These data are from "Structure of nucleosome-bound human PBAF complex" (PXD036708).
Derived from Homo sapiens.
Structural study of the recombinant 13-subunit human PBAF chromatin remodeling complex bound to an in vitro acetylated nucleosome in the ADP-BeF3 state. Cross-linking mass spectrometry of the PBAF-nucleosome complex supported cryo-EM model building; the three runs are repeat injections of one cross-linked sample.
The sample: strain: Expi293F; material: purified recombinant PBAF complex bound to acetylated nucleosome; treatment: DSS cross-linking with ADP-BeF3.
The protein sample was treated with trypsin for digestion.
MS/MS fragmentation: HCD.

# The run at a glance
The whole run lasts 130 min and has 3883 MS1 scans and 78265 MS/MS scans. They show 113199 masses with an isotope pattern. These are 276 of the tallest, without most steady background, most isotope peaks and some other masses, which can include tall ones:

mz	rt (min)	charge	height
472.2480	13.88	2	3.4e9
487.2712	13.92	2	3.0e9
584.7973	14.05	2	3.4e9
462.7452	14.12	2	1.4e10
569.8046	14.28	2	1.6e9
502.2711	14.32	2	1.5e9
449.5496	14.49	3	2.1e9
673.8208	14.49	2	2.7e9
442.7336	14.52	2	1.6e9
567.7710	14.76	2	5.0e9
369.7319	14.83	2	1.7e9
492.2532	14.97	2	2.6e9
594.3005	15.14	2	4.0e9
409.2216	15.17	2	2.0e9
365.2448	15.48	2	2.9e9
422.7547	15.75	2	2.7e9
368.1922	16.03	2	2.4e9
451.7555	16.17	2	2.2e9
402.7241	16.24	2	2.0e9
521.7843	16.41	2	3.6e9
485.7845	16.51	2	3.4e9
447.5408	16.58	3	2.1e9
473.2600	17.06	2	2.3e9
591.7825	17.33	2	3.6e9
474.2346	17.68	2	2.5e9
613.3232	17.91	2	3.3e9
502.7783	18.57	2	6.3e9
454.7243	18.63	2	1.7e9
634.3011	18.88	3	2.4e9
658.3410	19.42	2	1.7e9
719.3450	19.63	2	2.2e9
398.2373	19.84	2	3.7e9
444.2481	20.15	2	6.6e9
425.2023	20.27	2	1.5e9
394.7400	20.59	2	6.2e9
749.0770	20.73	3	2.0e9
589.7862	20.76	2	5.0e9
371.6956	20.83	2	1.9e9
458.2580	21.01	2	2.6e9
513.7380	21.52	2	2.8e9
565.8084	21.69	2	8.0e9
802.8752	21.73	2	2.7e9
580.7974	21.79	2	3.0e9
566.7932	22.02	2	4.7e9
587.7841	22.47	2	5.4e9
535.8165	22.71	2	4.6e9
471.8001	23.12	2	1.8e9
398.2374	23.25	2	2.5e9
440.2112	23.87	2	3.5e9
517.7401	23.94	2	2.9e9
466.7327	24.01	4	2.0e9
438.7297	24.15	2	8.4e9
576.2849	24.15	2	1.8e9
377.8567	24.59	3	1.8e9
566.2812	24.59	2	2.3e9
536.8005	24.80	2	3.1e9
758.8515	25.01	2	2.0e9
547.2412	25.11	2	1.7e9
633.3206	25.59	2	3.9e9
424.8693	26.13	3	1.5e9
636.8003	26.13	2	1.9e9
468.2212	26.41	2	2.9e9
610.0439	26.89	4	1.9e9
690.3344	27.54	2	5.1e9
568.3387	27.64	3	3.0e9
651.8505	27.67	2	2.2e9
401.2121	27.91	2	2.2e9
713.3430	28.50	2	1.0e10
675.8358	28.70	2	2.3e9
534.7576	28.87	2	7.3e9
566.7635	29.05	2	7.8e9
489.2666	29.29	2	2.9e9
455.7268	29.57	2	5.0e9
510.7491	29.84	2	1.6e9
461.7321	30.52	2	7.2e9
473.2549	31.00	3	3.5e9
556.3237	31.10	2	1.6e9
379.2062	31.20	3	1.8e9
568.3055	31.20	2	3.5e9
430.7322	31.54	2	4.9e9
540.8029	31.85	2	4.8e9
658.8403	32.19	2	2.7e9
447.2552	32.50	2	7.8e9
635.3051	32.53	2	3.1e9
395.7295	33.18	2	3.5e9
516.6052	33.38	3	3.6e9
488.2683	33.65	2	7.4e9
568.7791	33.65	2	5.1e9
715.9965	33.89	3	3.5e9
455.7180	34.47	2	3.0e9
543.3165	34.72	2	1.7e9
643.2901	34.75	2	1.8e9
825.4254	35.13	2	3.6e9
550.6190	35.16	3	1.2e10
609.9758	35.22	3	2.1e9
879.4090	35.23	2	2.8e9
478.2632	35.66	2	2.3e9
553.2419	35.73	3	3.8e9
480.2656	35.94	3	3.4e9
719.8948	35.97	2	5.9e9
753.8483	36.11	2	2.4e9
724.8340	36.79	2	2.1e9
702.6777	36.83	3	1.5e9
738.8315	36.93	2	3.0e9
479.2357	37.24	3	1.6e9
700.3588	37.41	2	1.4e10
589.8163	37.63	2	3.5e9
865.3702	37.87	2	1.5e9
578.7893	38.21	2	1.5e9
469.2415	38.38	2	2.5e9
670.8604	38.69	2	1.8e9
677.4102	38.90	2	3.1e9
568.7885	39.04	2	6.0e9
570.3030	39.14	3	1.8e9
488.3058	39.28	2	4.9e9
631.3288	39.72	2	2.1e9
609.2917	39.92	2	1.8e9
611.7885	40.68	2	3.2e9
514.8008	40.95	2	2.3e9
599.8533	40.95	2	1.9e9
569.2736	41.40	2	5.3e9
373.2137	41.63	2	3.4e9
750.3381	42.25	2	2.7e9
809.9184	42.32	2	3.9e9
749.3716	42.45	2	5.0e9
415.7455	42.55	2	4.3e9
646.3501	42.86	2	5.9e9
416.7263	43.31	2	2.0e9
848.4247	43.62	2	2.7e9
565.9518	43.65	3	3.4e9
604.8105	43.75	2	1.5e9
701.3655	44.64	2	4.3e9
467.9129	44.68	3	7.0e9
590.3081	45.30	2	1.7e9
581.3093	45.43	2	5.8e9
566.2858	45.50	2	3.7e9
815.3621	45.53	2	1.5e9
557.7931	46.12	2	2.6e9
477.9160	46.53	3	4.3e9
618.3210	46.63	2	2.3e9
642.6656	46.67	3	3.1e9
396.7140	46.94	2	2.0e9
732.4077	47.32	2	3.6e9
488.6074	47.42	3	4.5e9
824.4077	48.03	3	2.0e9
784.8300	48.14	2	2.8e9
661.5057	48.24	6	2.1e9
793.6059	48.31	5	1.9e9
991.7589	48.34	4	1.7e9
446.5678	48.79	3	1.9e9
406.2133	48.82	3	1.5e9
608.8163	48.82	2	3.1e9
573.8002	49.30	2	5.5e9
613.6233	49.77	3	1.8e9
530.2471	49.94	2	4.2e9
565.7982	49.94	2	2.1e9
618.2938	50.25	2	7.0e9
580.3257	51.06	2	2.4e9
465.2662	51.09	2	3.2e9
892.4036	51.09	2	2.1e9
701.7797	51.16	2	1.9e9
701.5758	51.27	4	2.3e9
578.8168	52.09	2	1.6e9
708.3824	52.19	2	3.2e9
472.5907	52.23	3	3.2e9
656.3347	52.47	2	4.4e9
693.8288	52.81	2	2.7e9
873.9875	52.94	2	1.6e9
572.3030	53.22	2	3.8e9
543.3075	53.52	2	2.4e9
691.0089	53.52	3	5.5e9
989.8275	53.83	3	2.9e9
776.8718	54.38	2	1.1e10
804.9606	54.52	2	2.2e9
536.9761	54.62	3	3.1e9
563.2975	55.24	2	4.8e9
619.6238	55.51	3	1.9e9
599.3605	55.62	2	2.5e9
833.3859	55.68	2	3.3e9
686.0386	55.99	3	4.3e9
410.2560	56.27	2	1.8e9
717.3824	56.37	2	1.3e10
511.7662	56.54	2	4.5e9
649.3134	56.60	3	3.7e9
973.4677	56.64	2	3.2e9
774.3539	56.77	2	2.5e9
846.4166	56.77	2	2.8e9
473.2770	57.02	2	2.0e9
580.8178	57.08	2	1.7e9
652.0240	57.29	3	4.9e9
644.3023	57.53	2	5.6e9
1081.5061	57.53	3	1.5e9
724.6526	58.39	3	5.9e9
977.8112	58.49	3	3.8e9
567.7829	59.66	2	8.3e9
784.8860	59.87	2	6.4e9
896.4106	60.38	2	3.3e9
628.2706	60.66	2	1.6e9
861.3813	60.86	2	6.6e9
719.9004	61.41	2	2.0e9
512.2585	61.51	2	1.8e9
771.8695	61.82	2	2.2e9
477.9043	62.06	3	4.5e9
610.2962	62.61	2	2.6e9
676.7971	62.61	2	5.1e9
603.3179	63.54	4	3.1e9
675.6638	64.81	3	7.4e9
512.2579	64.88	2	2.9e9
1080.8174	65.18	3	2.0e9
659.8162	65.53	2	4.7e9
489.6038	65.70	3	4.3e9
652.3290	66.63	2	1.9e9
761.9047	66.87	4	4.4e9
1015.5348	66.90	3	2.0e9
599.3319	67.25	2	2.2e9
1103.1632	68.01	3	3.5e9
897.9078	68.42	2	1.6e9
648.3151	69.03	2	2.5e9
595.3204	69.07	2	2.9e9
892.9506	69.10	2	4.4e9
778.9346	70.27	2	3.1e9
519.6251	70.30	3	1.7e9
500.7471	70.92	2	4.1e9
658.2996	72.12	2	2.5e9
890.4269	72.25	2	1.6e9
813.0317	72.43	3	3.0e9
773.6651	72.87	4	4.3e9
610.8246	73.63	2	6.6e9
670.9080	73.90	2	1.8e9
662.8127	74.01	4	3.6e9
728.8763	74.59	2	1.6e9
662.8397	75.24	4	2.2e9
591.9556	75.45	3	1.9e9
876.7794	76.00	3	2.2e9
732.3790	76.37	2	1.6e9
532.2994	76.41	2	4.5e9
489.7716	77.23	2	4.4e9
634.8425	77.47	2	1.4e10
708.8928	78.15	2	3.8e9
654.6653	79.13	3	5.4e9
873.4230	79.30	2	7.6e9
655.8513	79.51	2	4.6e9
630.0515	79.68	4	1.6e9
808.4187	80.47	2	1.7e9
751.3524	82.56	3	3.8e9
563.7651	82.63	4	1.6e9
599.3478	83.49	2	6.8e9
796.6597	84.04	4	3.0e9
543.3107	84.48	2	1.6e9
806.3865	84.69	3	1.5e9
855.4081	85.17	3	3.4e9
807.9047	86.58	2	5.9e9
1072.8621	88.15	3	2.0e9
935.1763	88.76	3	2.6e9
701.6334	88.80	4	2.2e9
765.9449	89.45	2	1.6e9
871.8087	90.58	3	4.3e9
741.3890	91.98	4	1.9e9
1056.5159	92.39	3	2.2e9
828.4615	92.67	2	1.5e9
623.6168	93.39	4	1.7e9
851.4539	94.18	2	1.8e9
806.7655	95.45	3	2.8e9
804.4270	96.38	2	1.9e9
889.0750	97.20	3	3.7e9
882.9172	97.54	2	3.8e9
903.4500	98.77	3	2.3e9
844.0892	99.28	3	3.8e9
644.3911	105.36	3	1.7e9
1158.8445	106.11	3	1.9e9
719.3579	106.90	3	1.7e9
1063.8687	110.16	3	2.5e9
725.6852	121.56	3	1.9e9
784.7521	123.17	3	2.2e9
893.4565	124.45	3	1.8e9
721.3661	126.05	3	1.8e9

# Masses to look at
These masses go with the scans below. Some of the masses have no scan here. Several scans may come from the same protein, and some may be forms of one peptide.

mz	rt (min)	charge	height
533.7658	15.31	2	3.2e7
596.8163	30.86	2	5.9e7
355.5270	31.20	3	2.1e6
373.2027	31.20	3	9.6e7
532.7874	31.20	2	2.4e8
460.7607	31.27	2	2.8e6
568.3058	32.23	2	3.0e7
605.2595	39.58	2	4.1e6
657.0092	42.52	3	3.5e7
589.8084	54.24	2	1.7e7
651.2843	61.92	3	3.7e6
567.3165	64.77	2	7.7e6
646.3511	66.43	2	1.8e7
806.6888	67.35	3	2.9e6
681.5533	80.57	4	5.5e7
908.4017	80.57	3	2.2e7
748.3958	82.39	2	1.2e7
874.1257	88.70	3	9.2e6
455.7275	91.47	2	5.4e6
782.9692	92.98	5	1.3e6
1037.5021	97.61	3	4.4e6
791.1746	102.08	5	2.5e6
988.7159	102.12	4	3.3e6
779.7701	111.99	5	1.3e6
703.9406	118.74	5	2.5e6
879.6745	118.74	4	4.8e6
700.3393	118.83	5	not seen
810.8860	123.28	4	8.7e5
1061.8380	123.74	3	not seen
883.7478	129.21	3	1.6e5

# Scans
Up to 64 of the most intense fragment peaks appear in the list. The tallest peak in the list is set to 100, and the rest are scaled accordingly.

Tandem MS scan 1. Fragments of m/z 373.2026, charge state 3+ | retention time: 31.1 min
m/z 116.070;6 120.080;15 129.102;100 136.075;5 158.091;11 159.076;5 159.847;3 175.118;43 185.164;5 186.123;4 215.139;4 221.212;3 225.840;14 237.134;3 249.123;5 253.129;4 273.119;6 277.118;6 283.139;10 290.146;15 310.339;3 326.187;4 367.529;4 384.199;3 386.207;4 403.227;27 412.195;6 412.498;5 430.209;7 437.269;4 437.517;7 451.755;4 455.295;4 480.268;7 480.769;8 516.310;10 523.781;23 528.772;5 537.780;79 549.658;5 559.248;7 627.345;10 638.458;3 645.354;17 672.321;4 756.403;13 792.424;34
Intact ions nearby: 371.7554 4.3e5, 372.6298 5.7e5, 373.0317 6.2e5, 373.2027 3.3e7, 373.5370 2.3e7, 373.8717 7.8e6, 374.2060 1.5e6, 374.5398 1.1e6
ID: no reliable match

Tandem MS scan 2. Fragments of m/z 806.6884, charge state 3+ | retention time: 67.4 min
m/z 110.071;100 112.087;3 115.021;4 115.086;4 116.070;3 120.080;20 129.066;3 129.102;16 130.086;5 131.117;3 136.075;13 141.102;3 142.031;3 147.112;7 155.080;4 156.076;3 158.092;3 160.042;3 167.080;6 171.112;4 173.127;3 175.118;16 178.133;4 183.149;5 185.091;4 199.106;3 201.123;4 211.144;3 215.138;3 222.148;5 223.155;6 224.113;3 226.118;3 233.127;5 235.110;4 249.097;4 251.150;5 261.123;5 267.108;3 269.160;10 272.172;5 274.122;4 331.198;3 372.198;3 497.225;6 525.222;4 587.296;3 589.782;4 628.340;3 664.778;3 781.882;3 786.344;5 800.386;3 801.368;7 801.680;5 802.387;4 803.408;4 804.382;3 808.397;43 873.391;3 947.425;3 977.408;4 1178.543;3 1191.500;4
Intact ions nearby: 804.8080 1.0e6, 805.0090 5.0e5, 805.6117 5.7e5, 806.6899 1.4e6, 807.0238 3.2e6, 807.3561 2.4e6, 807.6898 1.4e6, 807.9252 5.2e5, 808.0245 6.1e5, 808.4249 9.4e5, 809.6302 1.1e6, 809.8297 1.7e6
ID: IC(cam)NHPYMFQHIEESFSEHL
How sure: likely, 70%
Other possibilities: something unlisted, long shot, 30%
Matched peaks:
110.071  imm. H
120.080  imm. F
136.075  imm. Y
269.160  y2+
497.225  a4+
251.150  y2-H2O+
977.408  y8+
1191.500  b9+
525.222  b4+
274.122  b2+
947.425  y15++
664.778  b10++

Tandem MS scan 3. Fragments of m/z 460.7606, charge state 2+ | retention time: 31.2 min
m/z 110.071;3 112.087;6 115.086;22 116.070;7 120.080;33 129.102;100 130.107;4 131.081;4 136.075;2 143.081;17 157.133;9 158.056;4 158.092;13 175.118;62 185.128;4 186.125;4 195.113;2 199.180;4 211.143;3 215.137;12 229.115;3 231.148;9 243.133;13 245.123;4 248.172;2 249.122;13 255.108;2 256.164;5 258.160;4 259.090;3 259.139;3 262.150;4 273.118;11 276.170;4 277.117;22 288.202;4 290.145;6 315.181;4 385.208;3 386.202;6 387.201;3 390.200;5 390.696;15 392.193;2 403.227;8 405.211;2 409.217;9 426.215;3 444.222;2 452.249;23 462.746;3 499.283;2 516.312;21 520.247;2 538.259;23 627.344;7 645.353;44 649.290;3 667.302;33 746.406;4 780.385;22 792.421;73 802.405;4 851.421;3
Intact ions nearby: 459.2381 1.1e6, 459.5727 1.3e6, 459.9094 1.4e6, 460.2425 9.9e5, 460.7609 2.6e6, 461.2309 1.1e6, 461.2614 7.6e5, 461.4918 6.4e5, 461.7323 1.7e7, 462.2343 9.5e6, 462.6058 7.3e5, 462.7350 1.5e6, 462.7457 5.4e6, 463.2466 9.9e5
ID: KFELLDR
How sure: near certain, 99%
Matched peaks:
792.421  y6+
175.118  y1+
645.353  y5+
120.080  imm. F
452.249  prec-NH3++
277.117  internal-FE
516.312  y4+
158.092  y1-NH3+
243.133  internal-EL
249.122  internal-FE-CO
215.137  internal-EL-CO
273.118  y2-NH3+
403.227  y3+
627.344  y5-H2O+
386.202  y3-NH3+
112.087  imm. R-NH3
290.145  y2+
390.200  internal-FEL
276.170  b2+
258.160  b2-H2O+
746.406  b6+
259.139  b2-NH3+
229.115  internal-LD
387.201  b3-H2O+
405.211  b3+
499.283  y4-NH3+
248.172  a2+

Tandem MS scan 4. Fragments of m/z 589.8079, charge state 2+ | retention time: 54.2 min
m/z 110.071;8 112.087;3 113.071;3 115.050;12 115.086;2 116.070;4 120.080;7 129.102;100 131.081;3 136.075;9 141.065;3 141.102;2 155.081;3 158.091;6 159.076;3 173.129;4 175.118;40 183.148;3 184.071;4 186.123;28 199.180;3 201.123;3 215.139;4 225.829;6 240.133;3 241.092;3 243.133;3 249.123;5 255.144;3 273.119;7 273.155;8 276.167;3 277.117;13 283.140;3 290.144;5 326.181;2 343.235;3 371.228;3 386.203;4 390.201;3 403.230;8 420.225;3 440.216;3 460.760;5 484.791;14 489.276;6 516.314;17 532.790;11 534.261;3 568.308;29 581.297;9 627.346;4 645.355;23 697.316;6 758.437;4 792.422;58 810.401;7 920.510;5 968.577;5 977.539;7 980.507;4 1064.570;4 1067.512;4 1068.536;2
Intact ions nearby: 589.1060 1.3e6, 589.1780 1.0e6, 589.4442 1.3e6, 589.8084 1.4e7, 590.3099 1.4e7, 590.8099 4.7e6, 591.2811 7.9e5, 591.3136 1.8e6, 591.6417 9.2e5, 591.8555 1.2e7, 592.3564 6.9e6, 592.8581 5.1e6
Against scan 3, the neutral mass is about 258.09 Da heavier. Shared peaks include scan 3's y1+, y2+, y3+, y4+, y5+ and y6+. Shifted by that mass: that scan's b2+ to 534.261 (b5+ here).
ID: (carb)-ASGKFELLDR
How sure: very likely, 90%
Matched peaks:
792.422  y6+
175.118  y1+
186.123  internal-GK
645.355  y5+
516.314  y4+
277.117  internal-FE
115.050  b1+
532.790  y9++
581.297  prec-NH3++
273.155  internal-SGK
403.230  y3+
977.539  y8+
273.119  y2-NH3+
120.080  imm. F
158.091  y1-NH3+
489.276  y8++
920.510  y7+
290.144  y2+
249.123  internal-FE-CO
460.760  y7++
386.203  y3-NH3+
627.346  y5-H2O+
184.071  b2-H2O+
1064.570  y9+
215.139  internal-EL-CO
390.201  internal-FEL
112.087  imm. R-NH3
420.225  internal-SGKF
534.261  b5+
241.092  b3-H2O+
243.133  internal-EL
255.144  internal-SGK-H2O

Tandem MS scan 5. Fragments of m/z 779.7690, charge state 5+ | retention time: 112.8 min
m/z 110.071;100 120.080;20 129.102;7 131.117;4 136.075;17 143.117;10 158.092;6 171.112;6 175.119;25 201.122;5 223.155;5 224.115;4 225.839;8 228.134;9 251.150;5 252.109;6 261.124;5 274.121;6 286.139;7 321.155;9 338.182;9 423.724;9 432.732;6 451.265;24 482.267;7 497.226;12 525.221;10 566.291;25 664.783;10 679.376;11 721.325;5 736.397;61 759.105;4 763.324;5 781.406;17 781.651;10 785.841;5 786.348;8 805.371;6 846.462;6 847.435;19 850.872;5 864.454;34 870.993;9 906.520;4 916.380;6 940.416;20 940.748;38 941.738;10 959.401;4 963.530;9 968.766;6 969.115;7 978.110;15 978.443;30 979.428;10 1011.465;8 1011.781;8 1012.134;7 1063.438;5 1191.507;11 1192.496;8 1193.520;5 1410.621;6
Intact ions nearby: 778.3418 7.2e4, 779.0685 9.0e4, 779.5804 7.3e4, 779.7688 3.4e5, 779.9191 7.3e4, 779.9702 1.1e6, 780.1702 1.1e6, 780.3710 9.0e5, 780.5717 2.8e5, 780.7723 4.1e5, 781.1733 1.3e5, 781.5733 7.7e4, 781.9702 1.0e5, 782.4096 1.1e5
ID: IC(cam)NHPYMFQHIEESFSEHLGFTGGIVQGLDLYR
How sure: near certain, 99%
Matched peaks:
110.071  imm. H
736.397  y6+
940.748  b24+++ 13C
864.454  y7+
978.443  b25+++ 13C
175.119  y1+
566.291  y4+
451.265  y3+
120.080  imm. F
940.416  b24+++
847.435  y7-NH3+
136.075  imm. Y
978.110  b25+++
497.226  a4+
1191.507  b9+
679.376  y5+
143.117  internal-LG-CO
664.783  b10++
525.221  b4+
338.182  y2+
963.530  y8+
423.724  y7-H2O++
321.155  y2-NH3+
228.134  internal-VQ
786.348  b12++ 13C
286.139  internal-GLD
482.267  y8++
432.732  y7++
274.121  b2+
171.112  internal-LG
158.092  y1-NH3+
252.109  internal-NH
916.380  b7+
251.150  internal-HI
785.841  b12++
223.155  internal-HI-CO
721.325  b11++
1063.438  b8+
261.124  internal-PY
224.115  internal-NH-CO

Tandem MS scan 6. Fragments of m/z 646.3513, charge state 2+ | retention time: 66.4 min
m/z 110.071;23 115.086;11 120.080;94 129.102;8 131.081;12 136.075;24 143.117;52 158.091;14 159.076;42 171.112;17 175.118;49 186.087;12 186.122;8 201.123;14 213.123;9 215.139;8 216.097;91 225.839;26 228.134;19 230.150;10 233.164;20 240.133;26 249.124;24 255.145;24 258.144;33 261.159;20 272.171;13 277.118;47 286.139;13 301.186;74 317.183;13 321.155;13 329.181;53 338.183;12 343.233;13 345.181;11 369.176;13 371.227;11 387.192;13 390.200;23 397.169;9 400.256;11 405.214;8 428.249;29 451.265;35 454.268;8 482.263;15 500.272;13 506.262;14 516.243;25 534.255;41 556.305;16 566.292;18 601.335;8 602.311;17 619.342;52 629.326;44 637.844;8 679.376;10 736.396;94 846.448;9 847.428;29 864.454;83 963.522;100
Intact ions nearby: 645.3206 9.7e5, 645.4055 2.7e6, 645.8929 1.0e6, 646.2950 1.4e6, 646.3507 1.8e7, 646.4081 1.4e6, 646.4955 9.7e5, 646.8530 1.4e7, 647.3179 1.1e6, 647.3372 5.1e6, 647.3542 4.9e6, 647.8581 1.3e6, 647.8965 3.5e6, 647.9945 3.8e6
Against scan 5, this peptide measures about 2603.12 Da lighter. Recurring here: scan 5's y2+, y3+, y4+, y5+, y6+, y7+, y8+ and y8++.
ID: TGGIVQGLDLYR
How sure: near certain, 99%
Matched peaks:
963.522  y8+
736.396  y6+
216.097  b3+
864.454  y7+
301.186  a4+
329.181  b4+
143.117  internal-GI-CO
175.118  y1+
159.076  b2+
451.265  y3+
428.249  b5+
847.428  y7-NH3+
136.075  imm. Y
228.134  internal-VQ
566.292  y4+
171.112  internal-GI
556.305  b6+
482.263  y8++
158.091  y1-NH3+
321.155  y2-NH3+
286.139  internal-GLD
131.081  a2+
186.087  internal-QG
338.183  y2+
400.256  a5+
679.376  y5+
846.448  y7-H2O+
637.844  prec-NH3++

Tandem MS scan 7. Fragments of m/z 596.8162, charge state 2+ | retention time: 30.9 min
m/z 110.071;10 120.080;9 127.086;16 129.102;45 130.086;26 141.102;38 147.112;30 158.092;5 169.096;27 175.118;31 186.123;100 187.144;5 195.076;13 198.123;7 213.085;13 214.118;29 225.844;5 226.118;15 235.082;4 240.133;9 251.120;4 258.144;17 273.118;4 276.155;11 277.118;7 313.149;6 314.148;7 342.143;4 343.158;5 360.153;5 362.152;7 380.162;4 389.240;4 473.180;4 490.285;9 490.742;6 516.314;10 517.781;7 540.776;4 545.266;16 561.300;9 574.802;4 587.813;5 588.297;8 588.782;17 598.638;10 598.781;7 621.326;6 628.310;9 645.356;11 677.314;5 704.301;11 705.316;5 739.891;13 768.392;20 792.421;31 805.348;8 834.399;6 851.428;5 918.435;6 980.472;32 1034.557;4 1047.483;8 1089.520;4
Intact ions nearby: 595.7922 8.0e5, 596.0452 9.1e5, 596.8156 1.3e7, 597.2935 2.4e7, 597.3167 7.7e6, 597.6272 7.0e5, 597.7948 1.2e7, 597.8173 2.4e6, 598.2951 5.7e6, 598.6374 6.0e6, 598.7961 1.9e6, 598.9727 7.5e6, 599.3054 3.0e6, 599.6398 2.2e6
Against scan 4, this peptide measures about 14.02 Da heavier. The peaks in common include that scan's y1+, y4+, y5+ and y6+.
ID: ASGK(cam)FELLDR
How sure: likely, 75%
Other possibilities: something unlisted, long shot, 25%
Matched peaks:
792.421  y6+
175.118  y1+
645.356  y5+
516.314  y4+
120.080  imm. F
561.300  y9++
588.297  prec-NH3++
517.781  y8++
587.813  prec-H2O++
677.314  b6+
158.092  y1-NH3+
273.118  y2-NH3+
1034.557  y8+

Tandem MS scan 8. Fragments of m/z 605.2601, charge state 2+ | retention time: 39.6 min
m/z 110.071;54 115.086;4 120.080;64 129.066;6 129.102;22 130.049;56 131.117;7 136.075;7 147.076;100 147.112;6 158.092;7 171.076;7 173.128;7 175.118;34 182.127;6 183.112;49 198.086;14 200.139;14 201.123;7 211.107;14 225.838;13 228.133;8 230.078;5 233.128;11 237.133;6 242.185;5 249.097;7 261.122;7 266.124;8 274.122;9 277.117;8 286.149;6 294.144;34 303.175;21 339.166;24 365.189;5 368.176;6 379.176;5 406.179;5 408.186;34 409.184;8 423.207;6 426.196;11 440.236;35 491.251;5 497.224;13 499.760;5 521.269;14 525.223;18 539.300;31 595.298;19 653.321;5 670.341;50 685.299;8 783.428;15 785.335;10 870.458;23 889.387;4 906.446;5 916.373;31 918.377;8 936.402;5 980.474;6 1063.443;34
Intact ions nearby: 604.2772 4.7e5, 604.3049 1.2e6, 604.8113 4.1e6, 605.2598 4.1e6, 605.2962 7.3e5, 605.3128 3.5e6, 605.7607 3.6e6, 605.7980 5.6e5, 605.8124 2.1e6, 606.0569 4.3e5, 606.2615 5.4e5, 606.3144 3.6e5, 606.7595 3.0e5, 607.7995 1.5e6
Compared with scan 5, the neutral mass is about 2685.30 Da lighter. The peaks in common include scan 5's b2+, b4+, b7+ and b8+.
ID: IC(cam)NHPYMFQ
How sure: near certain, 98%
Matched peaks:
147.076  y1+
120.080  imm. F
130.049  y1-NH3+
110.071  imm. H
294.144  y2+
1063.443  b8+
916.373  b7+
525.223  b4+
497.224  a4+
233.128  internal-PY-CO
785.335  b6+
274.122  b2+
277.117  y2-NH3+
685.299  y5+
136.075  imm. Y
261.122  internal-PY
129.066  y1-H2O+
936.402  y7+

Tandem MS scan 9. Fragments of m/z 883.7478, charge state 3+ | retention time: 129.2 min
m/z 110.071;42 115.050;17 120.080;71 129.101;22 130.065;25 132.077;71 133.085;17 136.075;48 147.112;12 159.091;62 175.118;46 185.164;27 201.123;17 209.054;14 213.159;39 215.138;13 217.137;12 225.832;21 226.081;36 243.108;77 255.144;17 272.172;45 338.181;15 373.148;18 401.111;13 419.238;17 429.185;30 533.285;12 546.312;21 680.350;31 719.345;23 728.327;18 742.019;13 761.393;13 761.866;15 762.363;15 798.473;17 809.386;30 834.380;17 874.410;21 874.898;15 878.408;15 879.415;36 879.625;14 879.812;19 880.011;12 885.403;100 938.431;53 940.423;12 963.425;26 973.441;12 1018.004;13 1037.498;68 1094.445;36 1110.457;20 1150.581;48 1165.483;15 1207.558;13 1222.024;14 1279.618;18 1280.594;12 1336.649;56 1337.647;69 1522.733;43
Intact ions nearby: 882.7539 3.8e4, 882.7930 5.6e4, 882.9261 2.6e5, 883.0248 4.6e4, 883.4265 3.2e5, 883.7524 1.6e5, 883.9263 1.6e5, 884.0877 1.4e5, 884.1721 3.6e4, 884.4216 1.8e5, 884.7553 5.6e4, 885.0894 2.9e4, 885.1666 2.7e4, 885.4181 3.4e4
ID: VLLFC(cam)QMTSLM(ox)TIMEDYFAYR picked at isotope +1
How sure: likely, 80%
Other possibilities: VLLFC(cam)QM(ox)TSLMTIMEDYFAYR picked at isotope +1, long shot, 15%; VLLFC(cam)QMTSLMTIM(ox)EDYFAYR picked at isotope +1, long shot, 5%
The peaks do not settle the modification site.
Matched peaks (best match):
120.080  imm. F
136.075  imm. Y
175.118  y1+
213.159  b2+
1094.445  y8+
185.164  a2+
963.425  y7+
719.345  y5+
728.327  y11++
834.380  y6+
338.181  y2+
761.393  b6+
1207.558  y9+

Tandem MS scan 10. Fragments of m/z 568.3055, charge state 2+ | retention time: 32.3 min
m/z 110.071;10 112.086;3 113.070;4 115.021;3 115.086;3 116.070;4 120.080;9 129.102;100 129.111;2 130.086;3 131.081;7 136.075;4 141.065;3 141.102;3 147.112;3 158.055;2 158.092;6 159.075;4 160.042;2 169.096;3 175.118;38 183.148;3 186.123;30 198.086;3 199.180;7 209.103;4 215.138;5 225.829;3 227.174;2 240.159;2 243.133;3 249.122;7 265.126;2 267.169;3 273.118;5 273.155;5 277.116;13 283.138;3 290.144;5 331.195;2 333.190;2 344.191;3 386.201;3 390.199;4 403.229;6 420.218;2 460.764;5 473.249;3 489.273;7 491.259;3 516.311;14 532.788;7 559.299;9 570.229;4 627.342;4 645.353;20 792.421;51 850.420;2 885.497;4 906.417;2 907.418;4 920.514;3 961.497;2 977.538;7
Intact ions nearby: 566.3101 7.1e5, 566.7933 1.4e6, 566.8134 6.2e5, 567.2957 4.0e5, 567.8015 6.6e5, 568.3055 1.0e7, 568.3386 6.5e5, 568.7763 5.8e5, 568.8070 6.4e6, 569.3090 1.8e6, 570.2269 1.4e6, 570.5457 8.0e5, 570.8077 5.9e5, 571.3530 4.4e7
Compared with scan 4, this peptide measures about 43.00 Da lighter. Recurring here: scan 4's y4+, y5+, y6+, y7+, y7++, y8+, y8++ and y9++. Shifted by that mass: scan 4's b5+ to 491.259.
ID: ASGKFELLDR
How sure: near certain, 99%
Matched peaks:
792.421  y6+
175.118  y1+
186.123  internal-GK
645.353  y5+
516.311  y4+
277.116  internal-FE
559.299  prec-H2O++
120.080  imm. F
977.538  y8+
131.081  a2+
532.788  y9++
199.180  internal-LL-CO
489.273  y8++
249.122  internal-FE-CO
403.229  y3+
158.092  y1-NH3+
273.118  y2-NH3+
273.155  internal-SGK
460.764  y7++
215.138  internal-EL-CO
290.144  y2+
159.075  b2+
390.199  internal-FEL
627.342  y5-H2O+
386.201  y3-NH3+
112.086  imm. R-NH3
198.086  b3-H2O+
344.191  b4+
243.133  internal-EL
141.065  b2-H2O+
491.259  b5+
473.249  b5-H2O+
920.514  y7+
420.218  internal-SGKF
961.497  b9+
227.174  internal-LL
129.111  imm. R
333.190  internal-GKF

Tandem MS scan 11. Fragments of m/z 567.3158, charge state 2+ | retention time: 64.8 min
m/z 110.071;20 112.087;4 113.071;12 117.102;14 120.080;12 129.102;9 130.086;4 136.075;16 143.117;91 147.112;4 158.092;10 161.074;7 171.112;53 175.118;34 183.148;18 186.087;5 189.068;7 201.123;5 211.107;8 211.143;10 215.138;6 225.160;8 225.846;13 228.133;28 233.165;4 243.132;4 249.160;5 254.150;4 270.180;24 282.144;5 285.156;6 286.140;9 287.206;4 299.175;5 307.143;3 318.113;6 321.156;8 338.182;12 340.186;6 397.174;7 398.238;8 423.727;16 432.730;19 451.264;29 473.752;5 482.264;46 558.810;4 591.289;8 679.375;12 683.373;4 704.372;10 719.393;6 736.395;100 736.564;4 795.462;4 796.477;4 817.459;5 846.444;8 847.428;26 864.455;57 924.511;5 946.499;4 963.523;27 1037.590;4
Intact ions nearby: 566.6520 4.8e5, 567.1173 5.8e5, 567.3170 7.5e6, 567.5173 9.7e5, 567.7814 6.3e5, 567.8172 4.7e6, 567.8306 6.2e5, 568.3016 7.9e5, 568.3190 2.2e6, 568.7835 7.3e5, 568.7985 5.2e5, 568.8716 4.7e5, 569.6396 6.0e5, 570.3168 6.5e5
Against scan 6, the neutral mass is about 158.07 Da lighter. The peaks in common include that scan's y1+, y2+, y3+, y5+, y6+, y7+, y8+ and y8++. Moved by the same mass: that scan's b4+ to 171.112 (b2+ here), b5+ to 270.180 (b3+ here), b6+ to 398.238 (b4+ here).
ID: GIVQGLDLYR
How sure: near certain, 99%
Matched peaks:
736.395  y6+
143.117  a2+
864.455  y7+
171.112  b2+
482.264  y8++
175.118  y1+
451.264  y3+
228.133  internal-VQ
963.523  y8+
847.428  y7-NH3+
270.180  b3+
432.730  y7++
136.075  imm. Y
423.727  y7-H2O++
679.375  y5+
338.182  y2+
158.092  y1-NH3+
286.140  internal-GLD
321.156  y2-NH3+
846.444  y7-H2O+
398.238  b4+
285.156  internal-VQG
473.752  y8-NH3++
186.087  internal-QG
683.373  b7+
946.499  y8-NH3+
112.087  imm. R-NH3

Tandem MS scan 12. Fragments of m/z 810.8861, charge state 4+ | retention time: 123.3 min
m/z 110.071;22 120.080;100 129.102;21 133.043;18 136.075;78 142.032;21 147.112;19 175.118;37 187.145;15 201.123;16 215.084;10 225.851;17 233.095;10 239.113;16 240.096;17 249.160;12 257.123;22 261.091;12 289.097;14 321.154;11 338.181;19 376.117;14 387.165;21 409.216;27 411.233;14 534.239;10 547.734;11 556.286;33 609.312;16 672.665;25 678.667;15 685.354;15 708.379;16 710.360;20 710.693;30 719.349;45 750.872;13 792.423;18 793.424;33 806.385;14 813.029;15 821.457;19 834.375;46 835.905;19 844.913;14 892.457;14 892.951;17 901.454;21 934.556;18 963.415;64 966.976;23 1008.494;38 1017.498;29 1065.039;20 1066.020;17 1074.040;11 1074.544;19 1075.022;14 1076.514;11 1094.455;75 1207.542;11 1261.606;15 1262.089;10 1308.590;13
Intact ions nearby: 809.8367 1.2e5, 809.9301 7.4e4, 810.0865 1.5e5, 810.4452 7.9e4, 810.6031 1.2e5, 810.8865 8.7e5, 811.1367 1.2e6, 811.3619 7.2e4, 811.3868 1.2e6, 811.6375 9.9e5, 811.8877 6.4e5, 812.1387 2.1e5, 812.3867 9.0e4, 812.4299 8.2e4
ID: ATNHK(cam)VLLFC(cam)QMTSLMTIMEDYFAYR
How sure: long shot, 25%
Other possibilities: ATNH(cam)KVLLFC(cam)QMTSLMTIMEDYFAYR, long shot, 25%; (cam)-ATNHKVLLFC(cam)QMTSLMTIMEDYFAYR, long shot, 20%; something unlisted, long shot, 30%
The peaks do not settle the modification site.
Matched peaks (best match):
120.080  imm. F
136.075  imm. Y
1094.455  y8+
963.415  y7+
834.375  y6+
719.349  y5+
1008.494  b17-H2O++
175.118  y1+
556.286  y4+
1017.498  b17++
409.216  y3+
966.976  b16++
110.071  imm. H
901.454  b15++
1065.039  b18-H2O++
835.905  b14-H2O++
1074.544  b18++ 13C
821.457  b7+
338.181  y2+
133.043  imm. C(cam)
892.951  b15-H2O++ 13C
708.379  b6+
201.123  internal-SL
609.312  b5+
1261.606  b21++
678.667  b17+++
685.354  b11++
376.117  internal-MED
892.457  b15-H2O++
411.233  b7++
844.913  b14++
289.097  internal-C(cam)Q
806.385  prec-H2O++++
750.872  b12++
1308.590  y10+
261.091  internal-ME
1074.040  b18++
547.734  y8++
1207.542  y9+
321.154  y2-NH3+
233.095  internal-MT
215.084  internal-MT-H2O

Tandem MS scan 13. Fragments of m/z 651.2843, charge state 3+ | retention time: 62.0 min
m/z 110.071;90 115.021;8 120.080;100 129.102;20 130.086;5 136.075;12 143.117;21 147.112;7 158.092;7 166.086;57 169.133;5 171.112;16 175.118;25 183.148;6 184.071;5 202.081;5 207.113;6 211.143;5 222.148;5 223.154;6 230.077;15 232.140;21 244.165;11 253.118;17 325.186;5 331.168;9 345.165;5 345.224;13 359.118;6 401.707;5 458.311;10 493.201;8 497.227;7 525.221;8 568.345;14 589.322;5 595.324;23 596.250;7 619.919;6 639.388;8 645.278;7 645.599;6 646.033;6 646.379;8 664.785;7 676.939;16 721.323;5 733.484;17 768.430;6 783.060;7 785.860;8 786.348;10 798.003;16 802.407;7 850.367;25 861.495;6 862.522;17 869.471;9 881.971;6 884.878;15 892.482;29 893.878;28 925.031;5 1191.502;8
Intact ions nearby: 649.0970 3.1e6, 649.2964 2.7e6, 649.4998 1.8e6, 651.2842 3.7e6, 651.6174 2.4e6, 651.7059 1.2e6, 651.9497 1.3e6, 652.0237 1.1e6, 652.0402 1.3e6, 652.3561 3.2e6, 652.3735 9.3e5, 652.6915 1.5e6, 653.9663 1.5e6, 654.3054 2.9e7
Relative to scan 5, this peptide measures about 1942.98 Da lighter. Shared peaks include scan 5's b4+, b9+, b10++ and b11++.
ID: IC(cam)NHPYMFQHIEESF
How sure: near certain, 99%
Matched peaks:
120.080  imm. F
110.071  imm. H
166.086  y1+
893.878  b14++
850.367  b13++
253.118  y2+
884.878  b14-H2O++
136.075  imm. Y
1191.502  b9+
525.221  b4+
664.785  b10++
596.250  b9++
645.278  prec-H2O+++
497.227  a4+
721.323  b11++

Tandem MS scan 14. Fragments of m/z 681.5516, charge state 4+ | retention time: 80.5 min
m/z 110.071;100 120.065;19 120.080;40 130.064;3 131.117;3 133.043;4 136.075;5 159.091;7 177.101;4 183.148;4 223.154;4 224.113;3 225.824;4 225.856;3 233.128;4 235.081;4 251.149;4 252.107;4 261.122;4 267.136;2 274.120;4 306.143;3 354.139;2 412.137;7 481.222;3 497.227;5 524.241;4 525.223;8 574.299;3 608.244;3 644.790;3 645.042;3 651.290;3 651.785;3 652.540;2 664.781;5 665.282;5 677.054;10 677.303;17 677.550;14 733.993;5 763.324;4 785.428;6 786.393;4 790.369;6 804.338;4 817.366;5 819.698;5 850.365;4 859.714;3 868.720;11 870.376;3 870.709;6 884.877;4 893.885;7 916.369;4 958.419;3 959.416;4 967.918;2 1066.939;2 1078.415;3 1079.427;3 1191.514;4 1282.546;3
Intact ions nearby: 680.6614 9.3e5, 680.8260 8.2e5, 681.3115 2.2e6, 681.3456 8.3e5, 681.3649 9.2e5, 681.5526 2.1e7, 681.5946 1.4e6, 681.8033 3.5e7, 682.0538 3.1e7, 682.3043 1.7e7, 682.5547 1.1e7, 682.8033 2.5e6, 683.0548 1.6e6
Relative to scan 13, this peptide measures about 771.35 Da heavier. The peaks in common include that scan's b4+, b9+, b10++, b13++ and b14++.
ID: IC(cam)NHPYMFQHIEESFSEHLGFT
How sure: near certain, 99%
Matched peaks:
110.071  imm. H
120.080  imm. F
120.065  y1+
677.303  prec-NH3++++
677.550  prec-NH3++++ 13C
868.720  b21+++
677.054  prec-H2O++++
525.223  b4+
893.885  b14++
412.137  internal-C(cam)NH
870.709  y21+++
790.369  y7+
665.282  b10++ 13C
819.698  b20+++
664.781  b10++
497.227  a4+
136.075  imm. Y
817.366  y20+++
251.149  internal-HI
274.120  b2+
223.154  internal-HI-CO
252.107  internal-NH
261.122  internal-PY
233.128  internal-PY-CO
1191.514  b9+
133.043  imm. C(cam)
916.369  b7+
524.241  b12+++
884.877  b14-H2O++
850.365  b13++
224.113  internal-NH-CO
958.419  b15-H2O++
574.299  y5+
1282.546  y11+
481.222  b11+++
306.143  y3-H2O+
267.136  y2+
354.139  internal-SEH
1066.939  b17-NH3++

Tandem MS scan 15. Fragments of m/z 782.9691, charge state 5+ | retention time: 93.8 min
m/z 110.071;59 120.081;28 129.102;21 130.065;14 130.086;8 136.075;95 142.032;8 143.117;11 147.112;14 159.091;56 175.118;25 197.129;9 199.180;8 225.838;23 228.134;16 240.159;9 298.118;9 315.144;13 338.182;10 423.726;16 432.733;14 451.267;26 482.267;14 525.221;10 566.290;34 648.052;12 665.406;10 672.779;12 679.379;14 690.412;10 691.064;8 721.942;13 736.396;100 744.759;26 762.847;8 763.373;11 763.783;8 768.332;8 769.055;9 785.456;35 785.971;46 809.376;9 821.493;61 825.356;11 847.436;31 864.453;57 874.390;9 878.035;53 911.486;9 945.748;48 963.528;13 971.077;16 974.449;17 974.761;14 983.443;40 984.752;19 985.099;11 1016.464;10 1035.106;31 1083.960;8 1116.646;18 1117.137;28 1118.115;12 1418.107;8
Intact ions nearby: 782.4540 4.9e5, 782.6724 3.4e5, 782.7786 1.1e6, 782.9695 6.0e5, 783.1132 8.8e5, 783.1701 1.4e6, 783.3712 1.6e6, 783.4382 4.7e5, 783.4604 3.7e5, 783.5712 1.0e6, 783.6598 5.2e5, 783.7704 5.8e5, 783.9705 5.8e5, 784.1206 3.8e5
Against scan 5, this peptide measures about 16.00 Da heavier. The peaks in common include scan 5's y3+, y4+, y5+, y6+, y7+, y7++, y8+ and y8++. Moved by the same mass, divided by the ion's charge: scan 5's b10++ to 672.779, b24+++ to 945.748, b25+++ to 983.443.
ID: IC(cam)NHPYM(ox)FQHIEESFSEHLGFTGGIVQGLDLYR
How sure: very likely, 90%
Matched peaks:
736.396  y6+
136.075  imm. Y
110.071  imm. H
864.453  y7+
945.748  b24+++
983.443  b25+++
566.290  y4+
847.436  y7-NH3+
120.081  imm. F
451.267  y3+
175.118  y1+
423.726  y7-H2O++
228.134  internal-VQ
432.733  y7++
482.267  y8++
679.379  y5+
963.528  y8+
672.779  b10++
525.221  b4+
338.182  y2+
1016.464  b26+++
1418.107  b24++
768.332  b18+++

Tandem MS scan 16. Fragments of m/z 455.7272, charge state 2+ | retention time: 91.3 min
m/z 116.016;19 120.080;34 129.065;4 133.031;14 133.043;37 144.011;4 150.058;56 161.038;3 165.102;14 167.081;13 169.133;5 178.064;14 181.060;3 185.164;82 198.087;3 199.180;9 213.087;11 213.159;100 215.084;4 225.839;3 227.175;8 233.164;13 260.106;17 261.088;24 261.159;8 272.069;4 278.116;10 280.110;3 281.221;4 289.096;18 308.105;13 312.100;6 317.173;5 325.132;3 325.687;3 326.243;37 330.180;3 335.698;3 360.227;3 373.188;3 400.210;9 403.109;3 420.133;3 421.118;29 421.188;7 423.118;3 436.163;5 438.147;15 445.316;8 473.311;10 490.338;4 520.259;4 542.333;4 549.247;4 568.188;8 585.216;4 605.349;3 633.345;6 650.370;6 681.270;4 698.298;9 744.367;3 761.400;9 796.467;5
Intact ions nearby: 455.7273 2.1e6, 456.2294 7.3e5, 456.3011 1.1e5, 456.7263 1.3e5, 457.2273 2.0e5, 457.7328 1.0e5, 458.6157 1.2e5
ID: VLLFC(cam)QM
How sure: near certain, 98%
Matched peaks:
213.159  b2+
185.164  a2+
150.058  y1+
326.243  b3+
133.043  imm. C(cam)
120.080  imm. F
421.118  y3-NH3+
261.088  y2-NH3+
289.096  internal-C(cam)Q
260.106  y2-H2O+
438.147  y3+
308.105  internal-FC(cam)
233.164  internal-LF-CO
473.311  b4+
278.116  y2+
698.298  y5+
761.400  b6+
199.180  internal-LL-CO
227.175  internal-LL
445.316  a4+
261.159  internal-LF
568.188  y4-NH3+
421.188  internal-LFC(cam)
633.345  b5+
436.163  internal-FC(cam)Q
549.247  internal-LFC(cam)Q
585.216  y4+
681.270  y5-NH3+
280.110  internal-FC(cam)-CO
605.349  a5+
744.367  b6-NH3+
420.133  y3-H2O+

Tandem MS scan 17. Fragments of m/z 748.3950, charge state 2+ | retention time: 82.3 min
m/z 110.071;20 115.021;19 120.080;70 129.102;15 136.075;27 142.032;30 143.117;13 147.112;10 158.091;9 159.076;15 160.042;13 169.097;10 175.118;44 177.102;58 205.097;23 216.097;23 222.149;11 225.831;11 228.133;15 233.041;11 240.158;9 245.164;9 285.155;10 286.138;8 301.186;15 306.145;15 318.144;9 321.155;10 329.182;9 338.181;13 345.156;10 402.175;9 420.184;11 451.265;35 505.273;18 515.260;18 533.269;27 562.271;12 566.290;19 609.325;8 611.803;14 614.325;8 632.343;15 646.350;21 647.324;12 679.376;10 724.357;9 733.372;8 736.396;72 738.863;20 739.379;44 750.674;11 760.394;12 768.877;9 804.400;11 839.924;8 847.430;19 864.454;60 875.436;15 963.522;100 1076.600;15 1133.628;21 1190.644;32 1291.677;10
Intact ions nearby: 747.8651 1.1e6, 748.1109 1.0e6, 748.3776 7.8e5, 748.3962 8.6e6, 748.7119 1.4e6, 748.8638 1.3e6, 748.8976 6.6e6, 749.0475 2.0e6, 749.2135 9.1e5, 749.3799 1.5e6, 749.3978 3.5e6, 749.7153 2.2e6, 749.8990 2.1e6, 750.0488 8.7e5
Compared with scan 6, the neutral mass is about 204.09 Da heavier. Shared peaks include that scan's y1+, y2+, y3+, y4+, y5+, y6+, y7+ and y8+. Moved by the same mass: scan 6's b3+ to 420.184 (b5+ here), b4+ to 533.269 (b6+ here), b5+ to 632.343 (b7+ here), b6+ to 760.394 (b8+ here).
ID: GFTGGIVQGLDLYR
How sure: near certain, 99%
Matched peaks:
963.522  y8+
736.396  y6+
120.080  imm. F
864.454  y7+
177.102  a2+
175.118  y1+
451.265  y3+
1190.644  y11+
136.075  imm. Y
533.269  b6+
205.097  b2+
216.097  internal-TGG
646.350  y12++
1133.628  y10+
847.430  y7-NH3+
566.290  y4+
515.260  b6-H2O+
505.273  a6+
228.133  internal-VQ
306.145  b3+
1076.600  y9+
159.076  internal-TG
632.343  b7+
338.181  y2+
760.394  b8+
420.184  b5+
285.155  internal-VQG
679.376  y5+
345.156  b4-H2O+
321.155  y2-NH3+
158.091  y1-NH3+
402.175  b5-H2O+
329.182  internal-TGGI
286.138  internal-GLD
614.325  b7-H2O+

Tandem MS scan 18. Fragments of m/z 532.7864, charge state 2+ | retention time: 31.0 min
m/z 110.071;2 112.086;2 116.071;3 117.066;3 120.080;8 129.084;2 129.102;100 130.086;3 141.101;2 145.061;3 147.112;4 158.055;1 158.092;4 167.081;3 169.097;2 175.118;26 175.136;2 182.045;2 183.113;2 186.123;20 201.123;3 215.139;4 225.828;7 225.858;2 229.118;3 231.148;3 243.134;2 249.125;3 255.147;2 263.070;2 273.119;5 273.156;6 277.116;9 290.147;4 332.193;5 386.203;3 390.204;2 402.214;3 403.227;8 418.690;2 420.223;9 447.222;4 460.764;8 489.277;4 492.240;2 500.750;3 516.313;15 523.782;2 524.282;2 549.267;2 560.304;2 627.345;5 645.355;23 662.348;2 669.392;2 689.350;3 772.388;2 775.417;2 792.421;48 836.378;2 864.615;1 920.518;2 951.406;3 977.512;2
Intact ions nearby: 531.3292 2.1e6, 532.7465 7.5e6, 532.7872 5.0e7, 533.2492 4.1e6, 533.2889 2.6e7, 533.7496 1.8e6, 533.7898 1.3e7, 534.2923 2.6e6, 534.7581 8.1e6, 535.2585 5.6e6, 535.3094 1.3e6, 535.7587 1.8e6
Against scan 10, this peptide measures about 71.04 Da lighter. Recurring here: scan 10's y2+, y3+, y4+, y5+, y6+, y7+, y7++ and y8++. Moved by the same mass: that scan's b4+ to 273.156 (b3+ here), b5+ to 420.223 (b4+ here).
ID: SGKFELLDR
How sure: near certain, 99%
Matched peaks:
792.421  y6+
175.118  y1+
645.355  y5+
186.123  internal-GK
516.313  y4+
277.116  internal-FE
420.223  b4+
120.080  imm. F
403.227  y3+
460.764  y7++
273.156  b3+
627.345  y5-H2O+
273.119  y2-NH3+
158.092  y1-NH3+
290.147  y2+
215.139  internal-EL-CO
489.277  y8++
201.123  internal-LD-CO
117.066  a2+
249.125  internal-FE-CO
402.214  b4-H2O+
145.061  b2+
229.118  internal-LD
386.203  y3-NH3+
549.267  b5+
524.282  prec-NH3++
390.204  internal-FEL
243.134  internal-EL
255.147  b3-H2O+
112.086  imm. R-NH3
662.348  b6+
920.518  y7+
523.782  prec-H2O++

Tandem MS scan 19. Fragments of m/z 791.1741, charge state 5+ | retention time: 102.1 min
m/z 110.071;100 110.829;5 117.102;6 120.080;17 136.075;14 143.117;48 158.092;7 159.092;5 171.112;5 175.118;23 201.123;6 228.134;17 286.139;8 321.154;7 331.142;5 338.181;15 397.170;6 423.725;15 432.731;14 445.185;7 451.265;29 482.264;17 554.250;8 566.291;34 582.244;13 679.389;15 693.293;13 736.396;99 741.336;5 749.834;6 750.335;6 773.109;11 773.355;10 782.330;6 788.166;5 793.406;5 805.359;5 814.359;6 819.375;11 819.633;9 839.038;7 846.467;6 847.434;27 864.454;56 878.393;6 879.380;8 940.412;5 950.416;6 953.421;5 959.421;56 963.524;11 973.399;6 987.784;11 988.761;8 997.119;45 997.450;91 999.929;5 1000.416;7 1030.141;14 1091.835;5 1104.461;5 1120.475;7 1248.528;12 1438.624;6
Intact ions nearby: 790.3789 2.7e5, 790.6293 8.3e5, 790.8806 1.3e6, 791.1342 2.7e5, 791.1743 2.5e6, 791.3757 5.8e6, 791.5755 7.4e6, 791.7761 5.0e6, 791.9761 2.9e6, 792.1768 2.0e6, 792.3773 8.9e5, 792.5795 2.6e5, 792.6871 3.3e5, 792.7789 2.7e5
Relative to scan 5, the neutral mass is about 57.03 Da heavier. Shared peaks include scan 5's y2+, y3+, y4+, y6+, y7+, y7++, y8+ and y8++. Moved by the same mass: scan 5's b2+ to 331.142, b4+ to 582.244, b7+ to 973.399, b8+ to 1120.475, b9+ to 1248.528.
ID: (cam)-IC(cam)NHPYMFQHIEESFSEHLGFTGGIVQGLDLYR
How sure: very likely, 90%
Matched peaks:
110.071  imm. H
736.396  y6+
997.450  b25+++ 13C
864.454  y7+
959.421  b24+++
143.117  a1+
997.119  b25+++
566.291  y4+
451.265  y3+
847.434  y7-NH3+
175.118  y1+
120.080  imm. F
228.134  internal-VQ
482.264  y8++
338.181  y2+
423.725  y7-H2O++
432.731  y7++
136.075  imm. Y
1030.141  b26+++
582.244  b4+
693.293  b10++
1248.528  b9+
963.524  y8+
554.250  a4+
286.139  internal-GLD
321.154  y2-NH3+
1120.475  b8+
445.185  b3+
158.092  y1-NH3+
814.359  b12++
750.335  b11++ 13C
749.834  b11++
1438.624  b24++
973.399  b7+
805.359  b12-H2O++
1091.835  b28+++
331.142  b2+
171.112  b1+
940.412  b23+++

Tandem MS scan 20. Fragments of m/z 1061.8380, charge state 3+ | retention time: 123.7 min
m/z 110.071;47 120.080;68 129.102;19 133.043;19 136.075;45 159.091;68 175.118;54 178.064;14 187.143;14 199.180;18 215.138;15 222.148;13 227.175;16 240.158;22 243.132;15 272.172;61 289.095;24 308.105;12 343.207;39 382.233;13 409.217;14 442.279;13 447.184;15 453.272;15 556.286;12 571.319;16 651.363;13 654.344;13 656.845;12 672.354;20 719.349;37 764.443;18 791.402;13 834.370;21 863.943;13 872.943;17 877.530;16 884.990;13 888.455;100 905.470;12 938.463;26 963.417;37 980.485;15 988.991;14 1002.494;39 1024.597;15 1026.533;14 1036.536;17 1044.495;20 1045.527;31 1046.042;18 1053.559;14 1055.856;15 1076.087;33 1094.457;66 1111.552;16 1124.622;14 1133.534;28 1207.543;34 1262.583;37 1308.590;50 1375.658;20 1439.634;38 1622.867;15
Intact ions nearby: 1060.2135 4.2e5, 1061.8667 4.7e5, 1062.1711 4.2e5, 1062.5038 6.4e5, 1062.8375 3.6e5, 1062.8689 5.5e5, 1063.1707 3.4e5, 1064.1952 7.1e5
ID: ATNHKVLLFC(cam)QMTSLMTIMEDYFAYR
How sure: near certain, 99%
Matched peaks:
120.080  imm. F
1094.457  y8+
175.118  y1+
1308.590  y10+
110.071  imm. H
136.075  imm. Y
1439.634  y11+
719.349  y5+
963.417  y7+
1207.543  y9+
1045.527  b18++
938.463  b16++
289.095  internal-C(cam)Q
834.370  y6+
133.043  imm. C(cam)
199.180  internal-LL-CO
764.443  b7+
872.943  b15++
1036.536  b18-H2O++
227.175  internal-LL
877.530  b8+
215.138  internal-TI
1024.597  b9+
980.485  b17-NH3++
988.991  b17++
187.143  internal-TI-CO
409.217  y3+
651.363  b6+
863.943  b15-H2O++
308.105  internal-FC(cam)
656.845  b11++
556.286  y4+

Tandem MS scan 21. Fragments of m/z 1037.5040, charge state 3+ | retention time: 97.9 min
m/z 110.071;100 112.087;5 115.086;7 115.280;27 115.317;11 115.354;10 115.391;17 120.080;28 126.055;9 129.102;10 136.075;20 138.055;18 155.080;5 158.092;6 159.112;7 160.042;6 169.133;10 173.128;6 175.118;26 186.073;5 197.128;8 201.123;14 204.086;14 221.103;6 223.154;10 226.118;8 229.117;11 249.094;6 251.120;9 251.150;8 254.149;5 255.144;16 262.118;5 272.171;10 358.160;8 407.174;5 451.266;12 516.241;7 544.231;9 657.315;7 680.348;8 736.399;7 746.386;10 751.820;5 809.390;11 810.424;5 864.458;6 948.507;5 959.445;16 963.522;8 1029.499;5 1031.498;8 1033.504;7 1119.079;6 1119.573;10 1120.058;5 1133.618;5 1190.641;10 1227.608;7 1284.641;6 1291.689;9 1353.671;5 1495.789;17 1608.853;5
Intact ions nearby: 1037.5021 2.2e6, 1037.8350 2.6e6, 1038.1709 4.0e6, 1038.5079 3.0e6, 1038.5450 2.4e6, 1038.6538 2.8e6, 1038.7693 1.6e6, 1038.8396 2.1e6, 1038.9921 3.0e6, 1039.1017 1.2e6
Against scan 5, the neutral mass is about 784.32 Da lighter. Recurring here: scan 5's y1+, y3+, y6+, y7+ and y8+.
ID: MFQHIEESFSEHLGFTGGIVQGLDLYR
How sure: near certain, 99%
Matched peaks:
110.071  imm. H
120.080  imm. F
175.118  y1+
136.075  imm. Y
1495.789  y14+
201.123  internal-LD-CO
451.266  y3+
229.117  internal-LD
1190.641  y11+
223.154  internal-HI-CO
1291.689  y12+
251.120  a2+
544.231  b4+
251.150  internal-HI
963.522  y8+
1031.498  prec-H2O+++
657.315  b5+
516.241  a4+
1227.608  y22++
736.399  y6+
864.458  y7+
158.092  y1-NH3+
1608.853  y15+
407.174  b3+
1133.618  y10+
112.087  imm. R-NH3
751.820  b12++

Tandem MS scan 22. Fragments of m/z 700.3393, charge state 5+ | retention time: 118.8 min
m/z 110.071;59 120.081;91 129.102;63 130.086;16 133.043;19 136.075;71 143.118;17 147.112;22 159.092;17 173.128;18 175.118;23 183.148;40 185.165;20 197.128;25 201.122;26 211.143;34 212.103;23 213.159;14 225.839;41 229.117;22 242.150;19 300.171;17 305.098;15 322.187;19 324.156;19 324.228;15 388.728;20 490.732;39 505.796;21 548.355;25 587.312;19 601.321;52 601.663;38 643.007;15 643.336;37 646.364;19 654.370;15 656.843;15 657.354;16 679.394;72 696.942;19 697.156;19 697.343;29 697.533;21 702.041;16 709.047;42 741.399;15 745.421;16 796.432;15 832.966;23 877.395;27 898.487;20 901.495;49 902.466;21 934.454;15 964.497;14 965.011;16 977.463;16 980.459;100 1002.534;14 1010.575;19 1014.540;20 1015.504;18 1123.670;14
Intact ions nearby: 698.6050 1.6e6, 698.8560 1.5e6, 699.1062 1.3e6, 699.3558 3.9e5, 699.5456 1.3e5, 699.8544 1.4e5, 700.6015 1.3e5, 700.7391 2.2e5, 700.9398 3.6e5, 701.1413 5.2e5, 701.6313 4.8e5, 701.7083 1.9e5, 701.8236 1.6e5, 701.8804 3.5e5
ID: ATNHKVLLFC(cam)QMTSLMTIMED(-h2o)YFAYRGFK
How sure: long shot, 15%
Other possibilities: ATNHKVLLFC(cam)QMTSLMT(-h2o)IMEDYFAYRGFK, long shot, 10%; ATNHKVLLFC(cam)QMTSLMTIME(-h2o)DYFAYRGFK, long shot, 5%; something unlisted, likely, 70%
The peaks do not settle the modification site.
Matched peaks (best match):
120.081  imm. F
136.075  imm. Y
129.102  y1-H2O+
110.071  imm. H
147.112  y1+
133.043  imm. C(cam)
696.942  prec-NH3^5
977.463  y16++
130.086  y1-NH3+
656.843  b11++
741.399  y6+

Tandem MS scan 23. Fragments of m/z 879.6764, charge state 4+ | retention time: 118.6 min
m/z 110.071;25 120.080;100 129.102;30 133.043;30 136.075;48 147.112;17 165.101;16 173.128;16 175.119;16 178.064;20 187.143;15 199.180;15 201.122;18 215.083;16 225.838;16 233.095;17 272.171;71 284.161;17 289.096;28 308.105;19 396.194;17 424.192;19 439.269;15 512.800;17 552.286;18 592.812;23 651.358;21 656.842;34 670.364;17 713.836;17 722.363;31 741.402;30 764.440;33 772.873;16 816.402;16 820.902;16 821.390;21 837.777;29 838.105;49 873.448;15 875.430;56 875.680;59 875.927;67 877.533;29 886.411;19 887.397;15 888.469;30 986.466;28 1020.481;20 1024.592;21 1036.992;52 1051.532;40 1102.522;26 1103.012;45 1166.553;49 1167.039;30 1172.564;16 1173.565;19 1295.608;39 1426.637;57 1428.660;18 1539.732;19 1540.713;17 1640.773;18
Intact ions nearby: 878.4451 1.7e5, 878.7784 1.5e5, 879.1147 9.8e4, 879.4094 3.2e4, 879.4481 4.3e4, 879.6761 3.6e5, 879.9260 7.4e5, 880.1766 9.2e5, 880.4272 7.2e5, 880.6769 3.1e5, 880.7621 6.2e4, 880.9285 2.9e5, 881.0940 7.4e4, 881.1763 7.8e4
Relative to scan 20, the neutral mass is about 332.18 Da heavier. The peaks in common include that scan's b6+, b7+, b8+, b9+ and b11++. Shifted by that mass: scan 20's y3+ to 741.402 (y6+ here), y4+ to 888.469 (y7+ here), y5+ to 1051.532 (y8+ here), y6+ to 1166.553 (y9+ here), y7+ to 1295.608 (y10+ here).
ID: ATNHKVLLFC(cam)QMTSLMTIMEDYFAYRGFK
How sure: near certain, 99%
Matched peaks:
120.080  imm. F
875.927  prec-NH3++++ 13C2
875.680  prec-NH3++++ 13C
1426.637  y11+
875.430  prec-NH3++++
1036.992  y17++
1166.553  y9+
136.075  imm. Y
1051.532  y8+
1295.608  y10+
656.842  b11++
764.440  b7+
722.363  b12++
133.043  imm. C(cam)
741.402  y6+
888.469  y7+
129.102  y1-H2O+
877.533  b8+
289.096  internal-C(cam)Q
986.466  y16++
1102.522  y18++
110.071  imm. H
592.812  b10++
1024.592  b9+
651.358  b6+
424.192  b4+
886.411  y14++
308.105  internal-FC(cam)
1539.732  y12+
201.122  internal-SL
552.286  b5+
1640.773  y13+
233.095  internal-MT
670.364  y5+
512.800  b9++
147.112  y1+
1172.564  prec+++
820.902  y13++
215.083  internal-MT-H2O
816.402  b14++
173.128  internal-SL-CO
439.269  b8++

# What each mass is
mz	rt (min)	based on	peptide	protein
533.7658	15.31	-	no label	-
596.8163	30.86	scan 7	ASGK(cam)FELLDR (uncertain)	SMARCA4 (or a close relative), if the peptide is right
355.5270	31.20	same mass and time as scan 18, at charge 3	SGKFELLDR	SMARCA4 (or a close relative)
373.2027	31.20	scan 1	no label	-
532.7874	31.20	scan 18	SGKFELLDR	SMARCA4 (or a close relative)
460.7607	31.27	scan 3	KFELLDR	SMARCA4 (or a close relative)
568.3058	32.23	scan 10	ASGKFELLDR	SMARCA4 (or a close relative)
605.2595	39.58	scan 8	IC(cam)NHPYMFQ	SMARCA4 (or a close relative)
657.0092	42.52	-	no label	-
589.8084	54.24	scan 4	(carb)-ASGKFELLDR	SMARCA4 (or a close relative)
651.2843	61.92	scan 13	IC(cam)NHPYMFQHIEESF	SMARCA4 (or a close relative)
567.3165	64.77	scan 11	GIVQGLDLYR	SMARCA4
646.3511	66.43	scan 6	TGGIVQGLDLYR	SMARCA4
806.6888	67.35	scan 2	IC(cam)NHPYMFQHIEESFSEHL (uncertain)	SMARCA4, if the peptide is right
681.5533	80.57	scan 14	IC(cam)NHPYMFQHIEESFSEHLGFT	SMARCA4
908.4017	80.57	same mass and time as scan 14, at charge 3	IC(cam)NHPYMFQHIEESFSEHLGFT	SMARCA4
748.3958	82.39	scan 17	GFTGGIVQGLDLYR	SMARCA4
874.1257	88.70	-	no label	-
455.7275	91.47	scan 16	VLLFC(cam)QM	SMARCA4 (or a close relative)
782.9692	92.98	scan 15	IC(cam)NHPYM(ox)FQHIEESFSEHLGFTGGIVQGLDLYR	SMARCA4
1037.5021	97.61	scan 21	MFQHIEESFSEHLGFTGGIVQGLDLYR	SMARCA4
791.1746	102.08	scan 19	(cam)-IC(cam)NHPYMFQHIEESFSEHLGFTGGIVQGLDLYR	SMARCA4
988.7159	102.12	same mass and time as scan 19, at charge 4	(cam)-IC(cam)NHPYMFQHIEESFSEHLGFTGGIVQGLDLYR	SMARCA4
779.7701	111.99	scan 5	IC(cam)NHPYMFQHIEESFSEHLGFTGGIVQGLDLYR	SMARCA4
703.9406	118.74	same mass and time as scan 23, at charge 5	ATNHKVLLFC(cam)QMTSLMTIMEDYFAYRGFK	SMARCA4
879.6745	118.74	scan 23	ATNHKVLLFC(cam)QMTSLMTIMEDYFAYRGFK	SMARCA4
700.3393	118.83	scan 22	ATNHKVLLFC(cam)QMTSLMTIMED(-h2o)YFAYRGFK (only a guess)	SMARCA4, if the peptide is right
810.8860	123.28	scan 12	ATNHK(cam)VLLFC(cam)QMTSLMTIMEDYFAYR (only a guess)	SMARCA4, if the peptide is right
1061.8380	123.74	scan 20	ATNHKVLLFC(cam)QMTSLMTIMEDYFAYR	SMARCA4
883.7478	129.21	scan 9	VLLFC(cam)QMTSLM(ox)TIMEDYFAYR picked at isotope +1 (site uncertain)	SMARCA4

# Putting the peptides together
- Scans 3, 4, 5, 6, 8, 9, 10, 11, 13, 14, 15, 16, 17, 18, 19, 20, 21 and 23: 15 peptides of SWI/SNF-related matrix-associated actin-dependent regulator of chromatin subfamily A member 4 (SMARCA4, P51532). These scans cover residues 1045-1087 and 1094-1122 of its 1647 residues. 6 of the peptides could also come from a close relative. Scans 2, 7, 12 and 22 may belong here too.